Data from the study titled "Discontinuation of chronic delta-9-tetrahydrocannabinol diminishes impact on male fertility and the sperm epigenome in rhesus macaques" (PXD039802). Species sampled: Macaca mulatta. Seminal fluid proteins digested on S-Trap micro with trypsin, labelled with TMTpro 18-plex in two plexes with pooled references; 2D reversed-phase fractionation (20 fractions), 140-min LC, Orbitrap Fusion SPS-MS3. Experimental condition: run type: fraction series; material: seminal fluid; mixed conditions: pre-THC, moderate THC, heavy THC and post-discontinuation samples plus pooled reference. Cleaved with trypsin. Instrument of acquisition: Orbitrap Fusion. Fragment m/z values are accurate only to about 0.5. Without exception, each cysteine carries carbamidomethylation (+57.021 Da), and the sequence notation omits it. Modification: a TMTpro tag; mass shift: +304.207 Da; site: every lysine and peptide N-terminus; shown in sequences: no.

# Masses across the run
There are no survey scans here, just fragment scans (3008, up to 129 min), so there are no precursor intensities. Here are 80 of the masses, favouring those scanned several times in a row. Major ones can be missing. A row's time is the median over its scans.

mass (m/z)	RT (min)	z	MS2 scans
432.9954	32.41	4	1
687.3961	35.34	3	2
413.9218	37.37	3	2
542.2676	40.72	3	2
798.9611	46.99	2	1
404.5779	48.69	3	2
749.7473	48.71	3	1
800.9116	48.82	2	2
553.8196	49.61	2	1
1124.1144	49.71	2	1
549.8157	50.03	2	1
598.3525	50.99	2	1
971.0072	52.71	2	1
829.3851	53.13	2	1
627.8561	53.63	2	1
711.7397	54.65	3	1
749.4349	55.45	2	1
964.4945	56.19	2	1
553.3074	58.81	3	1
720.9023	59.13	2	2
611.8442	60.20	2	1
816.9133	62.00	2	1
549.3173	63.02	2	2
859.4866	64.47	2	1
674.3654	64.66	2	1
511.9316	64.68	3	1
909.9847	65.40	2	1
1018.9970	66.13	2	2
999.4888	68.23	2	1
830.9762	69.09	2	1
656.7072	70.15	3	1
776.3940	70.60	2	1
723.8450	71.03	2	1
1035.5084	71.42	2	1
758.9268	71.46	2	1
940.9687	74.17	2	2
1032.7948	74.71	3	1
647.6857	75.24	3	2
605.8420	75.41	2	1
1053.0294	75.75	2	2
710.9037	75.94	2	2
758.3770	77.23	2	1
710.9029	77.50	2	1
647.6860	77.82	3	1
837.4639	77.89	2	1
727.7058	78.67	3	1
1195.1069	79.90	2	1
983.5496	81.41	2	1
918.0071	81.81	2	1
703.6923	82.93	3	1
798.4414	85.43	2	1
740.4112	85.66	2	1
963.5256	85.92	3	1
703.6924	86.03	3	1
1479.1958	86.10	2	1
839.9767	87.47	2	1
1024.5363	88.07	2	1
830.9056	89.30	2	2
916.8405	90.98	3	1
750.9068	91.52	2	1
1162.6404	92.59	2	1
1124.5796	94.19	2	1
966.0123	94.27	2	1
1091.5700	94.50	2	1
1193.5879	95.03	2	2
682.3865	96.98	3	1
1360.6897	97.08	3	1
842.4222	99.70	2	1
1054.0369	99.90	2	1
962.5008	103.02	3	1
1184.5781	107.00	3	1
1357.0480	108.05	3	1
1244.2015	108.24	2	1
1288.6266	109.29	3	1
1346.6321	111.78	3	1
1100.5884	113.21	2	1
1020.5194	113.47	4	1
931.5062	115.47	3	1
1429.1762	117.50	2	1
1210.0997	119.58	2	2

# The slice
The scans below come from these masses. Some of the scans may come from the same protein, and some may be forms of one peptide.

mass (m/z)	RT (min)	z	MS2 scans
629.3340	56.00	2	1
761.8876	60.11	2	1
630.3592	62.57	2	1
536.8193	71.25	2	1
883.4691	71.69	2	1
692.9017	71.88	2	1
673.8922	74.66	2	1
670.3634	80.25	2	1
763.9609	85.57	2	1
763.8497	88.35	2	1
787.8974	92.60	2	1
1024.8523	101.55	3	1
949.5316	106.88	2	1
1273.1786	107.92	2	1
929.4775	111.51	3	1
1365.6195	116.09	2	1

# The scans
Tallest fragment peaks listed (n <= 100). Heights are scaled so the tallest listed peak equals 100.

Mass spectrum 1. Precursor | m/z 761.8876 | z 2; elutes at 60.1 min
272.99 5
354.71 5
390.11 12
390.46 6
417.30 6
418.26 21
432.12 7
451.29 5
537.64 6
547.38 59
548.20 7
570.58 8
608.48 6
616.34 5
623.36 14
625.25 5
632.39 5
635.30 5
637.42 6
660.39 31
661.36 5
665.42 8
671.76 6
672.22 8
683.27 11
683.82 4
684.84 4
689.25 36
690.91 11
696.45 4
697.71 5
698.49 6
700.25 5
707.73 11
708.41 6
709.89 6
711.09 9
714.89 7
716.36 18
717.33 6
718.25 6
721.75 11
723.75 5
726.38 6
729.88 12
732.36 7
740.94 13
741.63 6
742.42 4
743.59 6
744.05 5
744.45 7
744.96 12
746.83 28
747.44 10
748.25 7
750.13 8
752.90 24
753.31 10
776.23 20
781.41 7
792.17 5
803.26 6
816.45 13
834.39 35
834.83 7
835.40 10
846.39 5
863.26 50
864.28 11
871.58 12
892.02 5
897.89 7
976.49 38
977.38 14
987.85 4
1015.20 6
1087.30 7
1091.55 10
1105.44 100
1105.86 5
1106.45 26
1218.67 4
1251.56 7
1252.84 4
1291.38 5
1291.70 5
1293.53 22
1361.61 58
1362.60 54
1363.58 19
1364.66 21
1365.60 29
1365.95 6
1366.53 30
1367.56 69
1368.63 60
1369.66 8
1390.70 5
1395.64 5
Peptide: IEISSPCCPR - 0.99
Source protein: Keratinocyte proline rich protein (KPRP, A0A5F7ZAF3) (or a close relative)
Matched peaks: 432.12 is y3; 689.25 is y5; 776.23 is y6; 863.26 is y7; 976.49 is y8; 1105.44 is y9; 418.26 is b1; 547.38 is b2; 660.39 is b3; 747.44 is b4; 834.39 is b5; 1091.55 is b7; 1251.56 is b8; 672.22 is y5-17; 816.45 is b5-18; 390.11 is a1; 632.39 is a3; 752.90 is precursor-18(2+); 548.20 is b2 iso1; 661.36 is b3 iso1; 748.25 is b4 iso1; 864.28 is y7 iso1; 977.38 is y8 iso1

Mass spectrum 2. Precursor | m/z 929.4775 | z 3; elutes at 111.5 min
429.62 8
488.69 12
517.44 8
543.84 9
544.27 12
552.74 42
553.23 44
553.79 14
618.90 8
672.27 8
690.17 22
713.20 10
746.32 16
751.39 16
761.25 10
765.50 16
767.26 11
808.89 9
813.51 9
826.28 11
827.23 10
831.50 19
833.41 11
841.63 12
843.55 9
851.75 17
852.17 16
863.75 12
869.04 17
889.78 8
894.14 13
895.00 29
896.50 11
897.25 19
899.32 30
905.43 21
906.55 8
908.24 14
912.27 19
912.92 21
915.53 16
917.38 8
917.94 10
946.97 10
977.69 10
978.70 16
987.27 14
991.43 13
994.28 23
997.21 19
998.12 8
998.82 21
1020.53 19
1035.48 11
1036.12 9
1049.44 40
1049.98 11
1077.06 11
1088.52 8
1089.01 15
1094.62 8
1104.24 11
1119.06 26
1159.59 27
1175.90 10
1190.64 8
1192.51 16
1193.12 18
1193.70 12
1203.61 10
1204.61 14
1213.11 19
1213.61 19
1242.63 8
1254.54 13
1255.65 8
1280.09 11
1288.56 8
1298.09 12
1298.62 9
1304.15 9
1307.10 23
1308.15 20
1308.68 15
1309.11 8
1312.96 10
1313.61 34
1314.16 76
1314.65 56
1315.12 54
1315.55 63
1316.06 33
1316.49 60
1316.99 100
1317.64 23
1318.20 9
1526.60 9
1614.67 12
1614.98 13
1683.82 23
Peptide: VLNSIFFELEADEREPTESTR - 0.99
Source protein: Angiotensinogen (AGT, G7MFR4)
Matched peaks: 690.17 is y6; 553.23 is y9(2+); 517.44 is b2; 1254.54 is b8; 1049.44 is b15(2+); 813.51 is b5-18; 831.50 is b5 or y14(2+); 978.70 is y16(2+) or b6; 1255.65 is b8 iso1

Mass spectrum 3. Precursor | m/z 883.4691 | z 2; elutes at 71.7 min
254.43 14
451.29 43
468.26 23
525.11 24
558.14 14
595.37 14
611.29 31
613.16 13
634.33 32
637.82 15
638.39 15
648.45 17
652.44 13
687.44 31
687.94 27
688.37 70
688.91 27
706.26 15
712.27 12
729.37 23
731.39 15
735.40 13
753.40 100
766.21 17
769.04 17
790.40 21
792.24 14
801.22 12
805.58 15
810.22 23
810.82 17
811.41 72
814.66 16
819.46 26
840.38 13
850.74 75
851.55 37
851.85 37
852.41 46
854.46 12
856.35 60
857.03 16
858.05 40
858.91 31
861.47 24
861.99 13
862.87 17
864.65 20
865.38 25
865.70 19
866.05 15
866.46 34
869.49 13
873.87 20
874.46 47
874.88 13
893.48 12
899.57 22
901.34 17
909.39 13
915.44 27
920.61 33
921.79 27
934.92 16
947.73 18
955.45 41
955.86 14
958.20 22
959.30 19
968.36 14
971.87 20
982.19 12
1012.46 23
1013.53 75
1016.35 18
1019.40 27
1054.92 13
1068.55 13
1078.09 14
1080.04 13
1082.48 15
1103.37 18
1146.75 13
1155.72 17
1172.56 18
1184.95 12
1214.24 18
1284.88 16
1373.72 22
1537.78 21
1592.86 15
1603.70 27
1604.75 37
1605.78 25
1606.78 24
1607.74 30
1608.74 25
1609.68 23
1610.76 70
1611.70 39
Peptide: YGLDSDLSCK - 0.99
Source protein: Serpin family F member 1 (SERPINF1, F6ZGR2)
Matched peaks: 451.29 is y1; 611.29 is y2; 811.41 is y4; 1013.53 is y6; 468.26 is b1; 638.39 is b3; 753.40 is b4; 840.38 is b5; 955.45 is b6; 1068.55 is b7; 735.40 is b4-18; 874.46 is precursor-18(2+)

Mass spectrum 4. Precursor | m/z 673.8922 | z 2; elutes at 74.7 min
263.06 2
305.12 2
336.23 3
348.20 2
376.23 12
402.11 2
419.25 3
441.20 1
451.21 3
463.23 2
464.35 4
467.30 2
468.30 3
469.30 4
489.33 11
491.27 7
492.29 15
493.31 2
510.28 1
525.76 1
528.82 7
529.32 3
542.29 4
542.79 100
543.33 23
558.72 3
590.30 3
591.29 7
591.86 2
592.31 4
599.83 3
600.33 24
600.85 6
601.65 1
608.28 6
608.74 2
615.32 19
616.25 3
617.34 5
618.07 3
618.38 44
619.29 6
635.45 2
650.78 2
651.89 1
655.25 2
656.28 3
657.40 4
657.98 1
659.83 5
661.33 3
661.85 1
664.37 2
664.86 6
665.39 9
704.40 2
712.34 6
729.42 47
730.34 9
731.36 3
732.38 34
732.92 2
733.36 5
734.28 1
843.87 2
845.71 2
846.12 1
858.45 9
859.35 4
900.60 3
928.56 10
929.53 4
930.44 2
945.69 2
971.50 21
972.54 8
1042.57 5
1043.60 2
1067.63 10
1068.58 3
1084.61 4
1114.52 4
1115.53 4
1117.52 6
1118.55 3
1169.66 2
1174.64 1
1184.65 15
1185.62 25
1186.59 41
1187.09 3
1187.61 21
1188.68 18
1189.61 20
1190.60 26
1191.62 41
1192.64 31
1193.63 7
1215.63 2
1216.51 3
Peptide: ALENPVRPF - 0.99
Source protein: Phosphoglycerate kinase (PGK2, F7H0D2)
Matched peaks: 263.06 is y2; 419.25 is y3; 615.32 is y5; 729.42 is y6; 858.45 is y7; 971.50 is y8; 376.23 is b1; 489.33 is b2; 618.38 is b3; 732.38 is b4; 928.56 is b6; 1084.61 is b7; 542.79 is b7(2+); 712.34 is y6-17; 600.33 is b3-18; 1067.63 is b7-17; 590.30 is a3; 704.40 is a4; 616.25 is y5 iso1; 619.29 is b3 iso1; 730.34 is y6 iso1; 859.35 is y7 iso1; 929.53 is b6 iso1; 972.54 is y8 iso1; 1068.58 is b7-17 iso1

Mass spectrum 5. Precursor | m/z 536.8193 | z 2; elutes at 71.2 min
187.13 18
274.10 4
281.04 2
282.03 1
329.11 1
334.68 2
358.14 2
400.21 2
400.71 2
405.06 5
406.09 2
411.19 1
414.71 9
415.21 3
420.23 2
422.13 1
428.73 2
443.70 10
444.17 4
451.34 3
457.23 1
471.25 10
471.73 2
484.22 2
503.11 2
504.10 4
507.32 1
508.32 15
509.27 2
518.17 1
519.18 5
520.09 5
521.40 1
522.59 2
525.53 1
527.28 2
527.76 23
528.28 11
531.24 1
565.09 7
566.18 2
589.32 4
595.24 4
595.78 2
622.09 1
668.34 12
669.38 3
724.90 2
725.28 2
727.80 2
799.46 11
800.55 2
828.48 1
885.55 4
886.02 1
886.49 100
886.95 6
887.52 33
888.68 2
Peptide: VANPLSPA - 0.90
Source protein: Angiotensinogen (AGT, G7MFR4)
Matched peaks: 187.13 is y2; 274.10 is y3; 484.22 is y5; 589.32 is b3; 799.46 is b5; 886.49 is b6; 668.34 is b4-18; 527.76 is precursor-18(2+); 800.55 is b5 iso1

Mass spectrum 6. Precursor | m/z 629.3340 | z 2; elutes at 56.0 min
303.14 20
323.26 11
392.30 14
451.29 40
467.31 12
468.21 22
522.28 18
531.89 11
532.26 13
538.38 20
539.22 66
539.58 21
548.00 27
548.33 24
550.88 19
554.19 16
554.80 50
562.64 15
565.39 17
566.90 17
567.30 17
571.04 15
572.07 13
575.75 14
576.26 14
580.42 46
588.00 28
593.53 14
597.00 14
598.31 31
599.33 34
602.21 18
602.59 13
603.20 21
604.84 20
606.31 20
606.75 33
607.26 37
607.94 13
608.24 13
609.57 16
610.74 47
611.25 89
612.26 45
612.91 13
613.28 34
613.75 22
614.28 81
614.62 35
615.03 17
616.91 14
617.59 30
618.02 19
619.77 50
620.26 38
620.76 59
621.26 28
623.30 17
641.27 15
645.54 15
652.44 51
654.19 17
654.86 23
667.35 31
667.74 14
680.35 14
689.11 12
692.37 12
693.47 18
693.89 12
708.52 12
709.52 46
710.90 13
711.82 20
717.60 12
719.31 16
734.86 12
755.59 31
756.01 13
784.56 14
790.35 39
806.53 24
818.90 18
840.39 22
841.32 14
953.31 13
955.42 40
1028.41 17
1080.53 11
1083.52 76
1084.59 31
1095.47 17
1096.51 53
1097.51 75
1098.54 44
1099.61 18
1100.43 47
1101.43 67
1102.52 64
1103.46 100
Peptide: YALGMQDR - 0.90
Source protein: Epithelial discoidin domain-containing receptor 1 (DDR1, F7BW77)
Matched peaks: 606.31 is y5; 719.31 is y6; 790.35 is y7; 468.21 is b1; 539.22 is b2; 652.44 is b3; 709.52 is b4; 840.39 is b5; 1083.52 is b7; 620.26 is precursor-18(2+); 841.32 is b5 iso1; 1084.59 is b7 iso1

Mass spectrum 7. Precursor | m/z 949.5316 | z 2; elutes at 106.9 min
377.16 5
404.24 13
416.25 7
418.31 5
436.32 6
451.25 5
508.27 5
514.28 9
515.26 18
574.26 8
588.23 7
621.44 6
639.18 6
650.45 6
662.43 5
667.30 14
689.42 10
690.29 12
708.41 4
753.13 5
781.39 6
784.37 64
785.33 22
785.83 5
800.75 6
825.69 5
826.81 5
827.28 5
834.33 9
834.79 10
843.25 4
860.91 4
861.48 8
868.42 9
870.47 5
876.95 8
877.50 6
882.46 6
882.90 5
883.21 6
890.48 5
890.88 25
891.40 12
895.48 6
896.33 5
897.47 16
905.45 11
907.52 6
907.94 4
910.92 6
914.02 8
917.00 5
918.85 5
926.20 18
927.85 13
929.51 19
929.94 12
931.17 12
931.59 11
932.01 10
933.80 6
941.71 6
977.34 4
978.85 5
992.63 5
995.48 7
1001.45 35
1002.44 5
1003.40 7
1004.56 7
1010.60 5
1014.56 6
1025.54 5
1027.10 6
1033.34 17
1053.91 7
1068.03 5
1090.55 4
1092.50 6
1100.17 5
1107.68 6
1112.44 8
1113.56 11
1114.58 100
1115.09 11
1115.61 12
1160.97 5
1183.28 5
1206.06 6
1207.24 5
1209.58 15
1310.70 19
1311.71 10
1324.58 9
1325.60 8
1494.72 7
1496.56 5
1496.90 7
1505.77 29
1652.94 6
Peptide: VGLDPSQLPVGENGIV - 0.99
Source protein: Class II aldolase/adducin N-terminal domain-containing protein (EGK_06357, G7NDL3)
Matched peaks: 588.23 is y6; 784.37 is y8; 897.47 is y9; 1025.54 is y10; 1209.58 is y12; 1324.58 is y13; 1494.72 is y15; 404.24 is b1; 574.26 is b3; 689.42 is b4; 1001.45 is b7; 1114.58 is b8; 1310.70 is b10; 1496.90 is b12; 514.28 is y5-17; 785.33 is y8 iso1; 1002.44 is b7 iso1; 1311.71 is b10 iso1; 1325.60 is y13 iso1

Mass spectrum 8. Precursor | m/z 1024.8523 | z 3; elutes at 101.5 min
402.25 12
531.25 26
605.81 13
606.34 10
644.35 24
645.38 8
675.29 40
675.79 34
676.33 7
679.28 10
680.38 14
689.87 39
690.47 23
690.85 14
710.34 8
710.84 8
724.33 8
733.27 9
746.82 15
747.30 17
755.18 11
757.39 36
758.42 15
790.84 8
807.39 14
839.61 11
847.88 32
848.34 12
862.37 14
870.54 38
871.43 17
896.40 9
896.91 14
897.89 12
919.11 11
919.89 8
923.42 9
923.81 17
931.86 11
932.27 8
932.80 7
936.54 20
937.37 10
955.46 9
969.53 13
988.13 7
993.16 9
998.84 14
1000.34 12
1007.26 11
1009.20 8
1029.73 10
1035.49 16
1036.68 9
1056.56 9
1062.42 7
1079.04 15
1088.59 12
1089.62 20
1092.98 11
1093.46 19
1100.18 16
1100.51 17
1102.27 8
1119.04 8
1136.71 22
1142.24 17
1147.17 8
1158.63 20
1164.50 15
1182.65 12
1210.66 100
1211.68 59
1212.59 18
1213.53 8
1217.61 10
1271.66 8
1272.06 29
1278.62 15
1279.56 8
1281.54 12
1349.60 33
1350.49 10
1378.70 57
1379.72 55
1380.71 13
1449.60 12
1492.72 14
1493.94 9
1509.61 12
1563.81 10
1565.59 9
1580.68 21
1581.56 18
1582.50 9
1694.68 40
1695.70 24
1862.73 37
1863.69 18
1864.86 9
Peptide: DCVGAEVENACANPAPGSVILLENLR - 0.99
Source protein: Phosphoglycerate kinase (PGK2, F7H0D2)
Matched peaks: 402.25 is y3; 531.25 is y4; 644.35 is y5; 757.39 is y6; 870.54 is y7; 969.53 is y8; 1056.56 is y9; 1210.66 is y11; 605.81 is y11(2+); 1378.70 is y13; 689.87 is y13(2+); 1492.72 is y14; 746.82 is y14(2+); 1563.81 is y15; 862.37 is y16(2+); 955.46 is y18(2+); 679.28 is b3; 807.39 is b5; 936.54 is b6; 1035.49 is b7; 1164.50 is b8; 1278.62 is b9; 1349.60 is b10; 675.29 is b10(2+); 1509.61 is b11; 1580.68 is b12; 790.84 is b12(2+); 1694.68 is b13; 847.88 is b13(2+); 896.40 is b14(2+); 1862.73 is b15; 931.86 is b15(2+); 1009.20 is b17(2+); 1102.27 is b19(2+); 1158.63 is b20(2+); 1272.06 is b22(2+); 1449.60 is b25(2+); 1092.98 is b19-18(2+); 645.38 is y5 iso1; 758.42 is y6 iso1; 871.43 is y7 iso1; 937.37 is b6 iso1; 1036.68 is b7 iso1; 1211.68 is y11 iso1; 1279.56 is b9 iso1; 1350.49 is b10 iso1; 1379.72 is y13 iso1; 1581.56 is b12 iso1; 1695.70 is b13 iso1; 1863.69 is b15 iso1

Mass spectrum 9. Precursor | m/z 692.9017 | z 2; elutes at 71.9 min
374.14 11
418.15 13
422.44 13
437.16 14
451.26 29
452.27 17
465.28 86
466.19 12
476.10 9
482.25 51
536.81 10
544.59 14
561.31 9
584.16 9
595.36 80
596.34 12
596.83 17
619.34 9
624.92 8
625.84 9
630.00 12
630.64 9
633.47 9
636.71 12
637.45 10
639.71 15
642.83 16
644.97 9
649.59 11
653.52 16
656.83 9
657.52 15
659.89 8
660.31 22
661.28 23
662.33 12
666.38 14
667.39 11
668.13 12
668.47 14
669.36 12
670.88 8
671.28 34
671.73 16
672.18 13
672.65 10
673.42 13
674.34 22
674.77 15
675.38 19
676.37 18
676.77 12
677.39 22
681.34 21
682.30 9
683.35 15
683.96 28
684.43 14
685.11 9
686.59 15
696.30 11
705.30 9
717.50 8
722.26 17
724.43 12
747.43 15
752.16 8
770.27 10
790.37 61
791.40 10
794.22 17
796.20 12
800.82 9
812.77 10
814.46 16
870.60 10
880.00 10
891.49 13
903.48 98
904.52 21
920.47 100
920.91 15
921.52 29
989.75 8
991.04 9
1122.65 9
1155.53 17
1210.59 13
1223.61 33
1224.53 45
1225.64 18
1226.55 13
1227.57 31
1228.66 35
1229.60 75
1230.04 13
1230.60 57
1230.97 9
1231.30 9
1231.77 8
Peptide: CPVEIPPIR - 0.98
Source protein: Keratinocyte proline rich protein (KPRP, A0A5F7ZAF3) (or a close relative)
Matched peaks: 482.25 is y4; 595.36 is y5; 724.43 is y6; 920.47 is y8; 465.28 is b1; 661.28 is b3; 790.37 is b4; 903.48 is b5; 1210.59 is b8; 437.16 is a1; 683.96 is precursor-18(2+); 466.19 is b1 iso1; 596.34 is y5 iso1; 662.33 is b3 iso1; 791.40 is b4 iso1; 904.52 is b5 iso1

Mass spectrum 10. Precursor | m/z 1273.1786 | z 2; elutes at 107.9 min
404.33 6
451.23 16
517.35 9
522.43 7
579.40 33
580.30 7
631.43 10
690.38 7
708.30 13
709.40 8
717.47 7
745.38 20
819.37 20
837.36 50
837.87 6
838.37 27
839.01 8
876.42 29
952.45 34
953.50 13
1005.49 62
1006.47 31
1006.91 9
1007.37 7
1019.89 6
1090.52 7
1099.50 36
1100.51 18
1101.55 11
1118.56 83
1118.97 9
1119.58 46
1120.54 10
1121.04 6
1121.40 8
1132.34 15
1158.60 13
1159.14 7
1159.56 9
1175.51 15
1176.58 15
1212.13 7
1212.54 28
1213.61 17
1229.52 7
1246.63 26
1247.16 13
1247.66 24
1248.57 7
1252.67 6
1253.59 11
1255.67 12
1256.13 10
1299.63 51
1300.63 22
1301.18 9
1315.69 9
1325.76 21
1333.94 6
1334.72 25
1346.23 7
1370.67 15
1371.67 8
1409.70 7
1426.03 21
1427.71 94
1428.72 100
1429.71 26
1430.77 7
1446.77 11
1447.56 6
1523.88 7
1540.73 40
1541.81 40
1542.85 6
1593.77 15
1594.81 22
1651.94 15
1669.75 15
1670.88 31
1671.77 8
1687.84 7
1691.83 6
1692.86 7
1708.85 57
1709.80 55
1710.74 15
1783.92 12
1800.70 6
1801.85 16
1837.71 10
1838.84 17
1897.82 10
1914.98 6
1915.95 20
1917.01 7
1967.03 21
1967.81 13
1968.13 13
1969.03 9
Peptide: VLNNMEIGASLFDEEGAK - 0.99
Source protein: Phosphoglycerate kinase (PGK2, F7H0D2)
Matched peaks: 451.23 is y1; 522.43 is y2; 579.40 is y3; 708.30 is y4; 837.36 is y5; 952.45 is y6; 1099.50 is y7; 1212.54 is y8; 1299.63 is y9; 1370.67 is y10; 1427.71 is y11; 1540.73 is y12; 1669.75 is y13; 1914.98 is y15; 404.33 is b1; 517.35 is b2; 631.43 is b3; 745.38 is b4; 876.42 is b5; 1005.49 is b6; 1118.56 is b7; 1175.51 is b8; 1246.63 is b9; 1446.77 is b11; 1593.77 is b12; 1708.85 is b13; 1967.03 is b15; 690.38 is y4-18; 819.37 is y5-18; 1409.70 is y11-18; 1523.88 is y12-17; 1783.92 is y14-17; 1158.60 is b8-17; 1229.52 is b9-17; 1315.69 is b10-18; 1428.72 is b11-18; 1691.83 is b13-17; 717.47 is a4; 1090.52 is a7; 580.30 is y3 iso1; 953.50 is y6 iso1; 1006.47 is b6 iso1; 1213.61 is y8 iso1; 1300.63 is y9 iso1; 1371.67 is y10 iso1; 1541.81 is y12 iso1; 1692.86 is b13-17 iso1; 1709.80 is b13 iso1

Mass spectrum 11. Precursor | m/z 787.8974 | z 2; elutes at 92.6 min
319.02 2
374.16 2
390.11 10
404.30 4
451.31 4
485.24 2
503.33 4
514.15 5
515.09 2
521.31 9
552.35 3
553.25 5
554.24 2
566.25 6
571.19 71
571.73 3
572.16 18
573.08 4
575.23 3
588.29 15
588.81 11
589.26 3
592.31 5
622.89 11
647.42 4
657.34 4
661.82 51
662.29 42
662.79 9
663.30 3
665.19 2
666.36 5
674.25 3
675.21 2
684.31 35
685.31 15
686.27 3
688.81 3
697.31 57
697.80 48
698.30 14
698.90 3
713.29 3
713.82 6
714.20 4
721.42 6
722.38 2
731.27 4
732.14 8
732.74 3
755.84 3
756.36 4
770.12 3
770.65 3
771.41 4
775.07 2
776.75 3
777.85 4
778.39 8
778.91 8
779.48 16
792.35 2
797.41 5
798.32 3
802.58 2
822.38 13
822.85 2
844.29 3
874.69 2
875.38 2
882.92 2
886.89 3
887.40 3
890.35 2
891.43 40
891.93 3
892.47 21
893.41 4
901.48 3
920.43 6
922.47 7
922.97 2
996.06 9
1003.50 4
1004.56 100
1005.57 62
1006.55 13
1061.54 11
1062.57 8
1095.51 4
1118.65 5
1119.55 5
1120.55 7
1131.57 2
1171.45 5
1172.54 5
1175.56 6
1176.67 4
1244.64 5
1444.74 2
Peptide: VNEMIIGGGM[+15.9949]AY - 0.99
Source protein: Phosphoglycerate kinase (PGK2, F7H0D2)
Matched peaks: 514.15 is y5; 571.19 is y6; 684.31 is y7; 797.41 is y8; 1171.45 is y11; 404.30 is b1; 647.42 is b3; 778.39 is b4; 891.43 is b5; 1004.56 is b6; 1061.54 is b7; 1118.65 is b8; 1175.56 is b9; 778.91 is precursor-18(2+); 685.31 is y7 iso1; 798.32 is y8 iso1; 1005.57 is b6 iso1; 1062.57 is b7 iso1; 1176.67 is b9 iso1

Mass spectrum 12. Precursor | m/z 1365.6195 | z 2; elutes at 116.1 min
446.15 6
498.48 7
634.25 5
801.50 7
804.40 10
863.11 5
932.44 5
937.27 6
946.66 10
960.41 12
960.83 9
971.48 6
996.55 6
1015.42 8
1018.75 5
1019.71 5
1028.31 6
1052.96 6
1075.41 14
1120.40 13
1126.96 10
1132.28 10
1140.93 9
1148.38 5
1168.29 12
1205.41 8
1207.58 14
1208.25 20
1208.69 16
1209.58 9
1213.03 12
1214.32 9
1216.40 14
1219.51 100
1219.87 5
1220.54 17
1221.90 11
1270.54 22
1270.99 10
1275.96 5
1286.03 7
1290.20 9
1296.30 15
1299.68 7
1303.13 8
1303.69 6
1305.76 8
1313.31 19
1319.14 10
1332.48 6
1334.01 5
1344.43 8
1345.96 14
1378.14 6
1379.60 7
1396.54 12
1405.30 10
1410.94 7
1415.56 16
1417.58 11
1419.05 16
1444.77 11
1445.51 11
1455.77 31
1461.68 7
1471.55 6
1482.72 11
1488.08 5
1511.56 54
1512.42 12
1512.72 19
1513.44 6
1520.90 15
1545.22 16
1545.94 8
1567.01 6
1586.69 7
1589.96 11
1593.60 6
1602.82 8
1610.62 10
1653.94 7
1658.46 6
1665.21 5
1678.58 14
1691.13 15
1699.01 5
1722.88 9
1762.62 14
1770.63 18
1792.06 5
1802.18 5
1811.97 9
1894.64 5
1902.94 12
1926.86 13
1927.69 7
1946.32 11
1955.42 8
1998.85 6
Peptide: EQGGQGVCVPNYEATCWLWGD - 0.85
Source protein: VWFD domain-containing protein (F7GIC0)
Matched peaks: 937.27 is y7; 1511.56 is y12; 1610.62 is y13; 1770.63 is y14; 1926.86 is y16; 804.40 is b5; 960.41 is b7; 1120.40 is b8; 1219.51 is b9; 1396.54 is y11-18; 1299.68 is b10-17; 932.44 is a7; 1512.42 is y12 iso1; 1927.69 is y16 iso1

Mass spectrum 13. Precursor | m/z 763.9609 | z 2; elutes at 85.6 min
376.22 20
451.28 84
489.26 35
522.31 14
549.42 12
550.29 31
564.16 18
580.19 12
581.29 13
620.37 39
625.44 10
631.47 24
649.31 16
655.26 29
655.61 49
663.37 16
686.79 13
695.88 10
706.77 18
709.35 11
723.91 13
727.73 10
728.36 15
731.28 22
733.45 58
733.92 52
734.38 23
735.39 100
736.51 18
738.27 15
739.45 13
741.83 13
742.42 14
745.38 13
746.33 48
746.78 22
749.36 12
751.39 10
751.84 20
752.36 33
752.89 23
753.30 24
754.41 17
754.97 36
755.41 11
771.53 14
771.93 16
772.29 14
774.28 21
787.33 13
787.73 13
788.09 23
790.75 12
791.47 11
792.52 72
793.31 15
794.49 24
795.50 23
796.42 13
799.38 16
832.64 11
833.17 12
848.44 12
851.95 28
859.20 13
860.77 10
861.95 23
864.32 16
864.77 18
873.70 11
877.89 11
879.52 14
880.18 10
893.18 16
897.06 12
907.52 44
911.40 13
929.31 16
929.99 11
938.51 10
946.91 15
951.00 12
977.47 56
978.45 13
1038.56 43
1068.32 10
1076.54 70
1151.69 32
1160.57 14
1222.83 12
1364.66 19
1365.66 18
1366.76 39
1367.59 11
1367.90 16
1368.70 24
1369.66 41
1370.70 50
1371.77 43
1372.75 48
Peptide: ALMDEIVK - 0.99
Source protein: Phosphoglycerate kinase (PGK2, F7H0D2)
Matched peaks: 451.28 is y1; 550.29 is y2; 663.37 is y3; 792.52 is y4; 907.52 is y5; 1038.56 is y6; 1151.69 is y7; 376.22 is b1; 489.26 is b2; 620.37 is b3; 735.39 is b4; 864.32 is b5; 977.47 is b6; 1076.54 is b7; 754.97 is precursor-18(2+); 736.51 is b4 iso1; 978.45 is b6 iso1

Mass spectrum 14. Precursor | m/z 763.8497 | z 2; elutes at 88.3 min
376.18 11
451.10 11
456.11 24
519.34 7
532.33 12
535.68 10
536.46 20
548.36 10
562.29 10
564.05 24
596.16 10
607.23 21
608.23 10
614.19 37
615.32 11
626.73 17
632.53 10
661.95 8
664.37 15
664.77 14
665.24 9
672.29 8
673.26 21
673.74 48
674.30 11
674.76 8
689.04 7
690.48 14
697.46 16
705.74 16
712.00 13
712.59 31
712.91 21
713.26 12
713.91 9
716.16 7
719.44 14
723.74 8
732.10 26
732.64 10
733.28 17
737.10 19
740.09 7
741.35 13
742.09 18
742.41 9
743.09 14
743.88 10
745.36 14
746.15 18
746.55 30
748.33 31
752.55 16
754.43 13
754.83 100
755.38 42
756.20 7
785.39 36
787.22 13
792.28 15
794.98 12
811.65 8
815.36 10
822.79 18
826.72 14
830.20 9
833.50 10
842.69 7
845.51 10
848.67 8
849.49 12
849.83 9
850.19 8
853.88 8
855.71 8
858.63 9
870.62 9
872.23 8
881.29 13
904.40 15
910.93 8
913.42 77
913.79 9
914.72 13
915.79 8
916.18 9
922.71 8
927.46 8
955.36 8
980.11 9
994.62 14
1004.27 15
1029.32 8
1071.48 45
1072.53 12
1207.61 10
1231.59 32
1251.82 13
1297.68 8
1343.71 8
Peptide: AFDFQGTCNY - 0.98
Source protein: VWFD domain-containing protein (F7GIC0)
Matched peaks: 456.11 is y3; 614.19 is y5; 1004.27 is y8; 376.18 is b1; 785.39 is b4; 913.42 is b5; 1071.48 is b7; 1231.59 is b8; 596.16 is y5-18; 754.83 is precursor-18(2+); 615.32 is y5 iso1; 1072.53 is b7 iso1

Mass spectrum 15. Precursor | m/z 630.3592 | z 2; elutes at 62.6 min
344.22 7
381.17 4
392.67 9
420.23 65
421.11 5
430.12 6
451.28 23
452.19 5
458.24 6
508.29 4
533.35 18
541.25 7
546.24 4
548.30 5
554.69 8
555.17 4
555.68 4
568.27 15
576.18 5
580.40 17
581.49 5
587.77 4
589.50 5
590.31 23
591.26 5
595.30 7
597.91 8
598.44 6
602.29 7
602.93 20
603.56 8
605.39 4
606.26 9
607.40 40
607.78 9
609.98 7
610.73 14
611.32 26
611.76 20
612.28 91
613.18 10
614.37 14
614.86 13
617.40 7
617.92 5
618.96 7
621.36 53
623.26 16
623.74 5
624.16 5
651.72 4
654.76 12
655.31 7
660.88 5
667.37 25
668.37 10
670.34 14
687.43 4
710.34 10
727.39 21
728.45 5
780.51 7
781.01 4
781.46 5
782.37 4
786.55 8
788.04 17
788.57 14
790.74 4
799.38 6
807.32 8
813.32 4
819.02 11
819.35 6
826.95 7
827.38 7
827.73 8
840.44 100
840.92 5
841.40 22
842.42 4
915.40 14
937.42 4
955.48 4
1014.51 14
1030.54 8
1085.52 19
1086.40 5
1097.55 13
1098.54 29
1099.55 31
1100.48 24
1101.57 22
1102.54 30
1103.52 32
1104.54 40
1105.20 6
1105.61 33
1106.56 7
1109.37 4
Peptide: DLGPPMVAR - 0.99
Source protein: Epithelial discoidin domain-containing receptor 1 (DDR1, F7BW77)
Matched peaks: 670.34 is y6; 727.39 is y7; 840.44 is y8; 420.23 is b1; 533.35 is b2; 590.31 is b3; 687.43 is b4; 915.40 is b6; 1014.51 is b7; 1085.52 is b8; 710.34 is y7-17; 621.36 is precursor-18(2+); 421.11 is b1 iso1; 591.26 is b3 iso1; 728.45 is y7 iso1; 1086.40 is b8 iso1

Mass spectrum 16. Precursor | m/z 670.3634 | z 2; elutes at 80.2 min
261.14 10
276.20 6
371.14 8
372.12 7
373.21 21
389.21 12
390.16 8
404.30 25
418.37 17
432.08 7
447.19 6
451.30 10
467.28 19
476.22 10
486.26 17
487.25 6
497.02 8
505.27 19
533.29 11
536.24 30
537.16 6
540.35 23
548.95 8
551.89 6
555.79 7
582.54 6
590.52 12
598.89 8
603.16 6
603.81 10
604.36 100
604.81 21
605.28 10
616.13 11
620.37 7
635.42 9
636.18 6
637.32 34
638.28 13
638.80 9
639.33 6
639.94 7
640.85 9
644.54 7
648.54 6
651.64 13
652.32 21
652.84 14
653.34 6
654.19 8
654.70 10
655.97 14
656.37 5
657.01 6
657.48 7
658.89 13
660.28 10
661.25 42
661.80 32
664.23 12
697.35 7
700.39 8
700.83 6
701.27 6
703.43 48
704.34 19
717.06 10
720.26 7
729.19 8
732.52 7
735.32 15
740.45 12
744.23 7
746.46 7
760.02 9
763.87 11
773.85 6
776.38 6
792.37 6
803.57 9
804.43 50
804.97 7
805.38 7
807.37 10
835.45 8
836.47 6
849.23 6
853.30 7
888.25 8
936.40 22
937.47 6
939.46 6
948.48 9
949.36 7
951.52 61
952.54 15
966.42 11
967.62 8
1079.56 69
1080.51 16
Peptide: VEGLTFQQN - 0.99
Source protein: Angiotensinogen (AGT, G7MFR4)
Matched peaks: 261.14 is y2; 389.21 is y3; 536.24 is y4; 637.32 is y5; 807.37 is y7; 936.40 is y8; 404.30 is b1; 533.29 is b2; 703.43 is b4; 804.43 is b5; 951.52 is b6; 1079.56 is b7; 371.14 is y3-18; 505.27 is a2; 661.25 is precursor-18(2+); 537.16 is y4 iso1; 638.28 is y5 iso1; 704.34 is b4 iso1; 937.47 is y8 iso1; 952.54 is b6 iso1; 1080.51 is b7 iso1

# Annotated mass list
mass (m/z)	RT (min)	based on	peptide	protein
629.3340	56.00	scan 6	YALGMQDR	DDR1
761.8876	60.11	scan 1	IEISSPCCPR	KPRP (or a close relative)
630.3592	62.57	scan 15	DLGPPMVAR	DDR1
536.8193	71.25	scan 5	VANPLSPA	AGT
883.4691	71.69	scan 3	YGLDSDLSCK	SERPINF1
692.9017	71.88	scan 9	CPVEIPPIR	KPRP (or a close relative)
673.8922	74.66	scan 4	ALENPVRPF	PGK2
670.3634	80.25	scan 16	VEGLTFQQN	AGT
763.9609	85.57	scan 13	ALMDEIVK	PGK2
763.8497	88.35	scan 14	AFDFQGTCNY	VWFD domain-containing protein (F7GIC0)
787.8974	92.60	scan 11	VNEMIIGGGM[+15.9949]AY	PGK2
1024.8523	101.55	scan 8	DCVGAEVENACANPAPGSVILLENLR	PGK2
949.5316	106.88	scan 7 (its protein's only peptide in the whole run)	VGLDPSQLPVGENGIV	Class II aldolase/adducin N-terminal domain-containing protein (G7NDL3) (rests on one peptide)
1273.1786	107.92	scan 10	VLNNMEIGASLFDEEGAK	PGK2
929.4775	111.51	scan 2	VLNSIFFELEADEREPTESTR	AGT
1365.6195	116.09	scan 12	EQGGQGVCVPNYEATCWLWGD	VWFD domain-containing protein (F7GIC0)

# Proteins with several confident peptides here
- Scans 1 and 9: 2 peptides of Keratinocyte proline rich protein (KPRP, A0A5F7ZAF3). These scans cover residues 327-336 and 343-351 of its 579 residues.
- Scans 2, 5 and 16: 3 peptides of Angiotensinogen (AGT, G7MFR4). These scans cover residues 356-364, 424-444 and 478-485 of its 485 residues.
- Scans 4, 8, 10, 11 and 13: 5 peptides of Phosphoglycerate kinase (PGK2, F7H0D2). These scans cover residues 78-103, 180-188, 211-222, 227-244 and 334-341 of its 377 residues.
- Scans 6 and 15: 2 peptides of Epithelial discoidin domain-containing receptor 1 (DDR1, F7BW77). These scans cover residues 59-66 and 180-188 of its 939 residues.
- Scans 12 and 14: 2 peptides of VWFD domain-containing protein (F7GIC0). These scans cover residues 527-547 and 557-566 of its 1667 residues.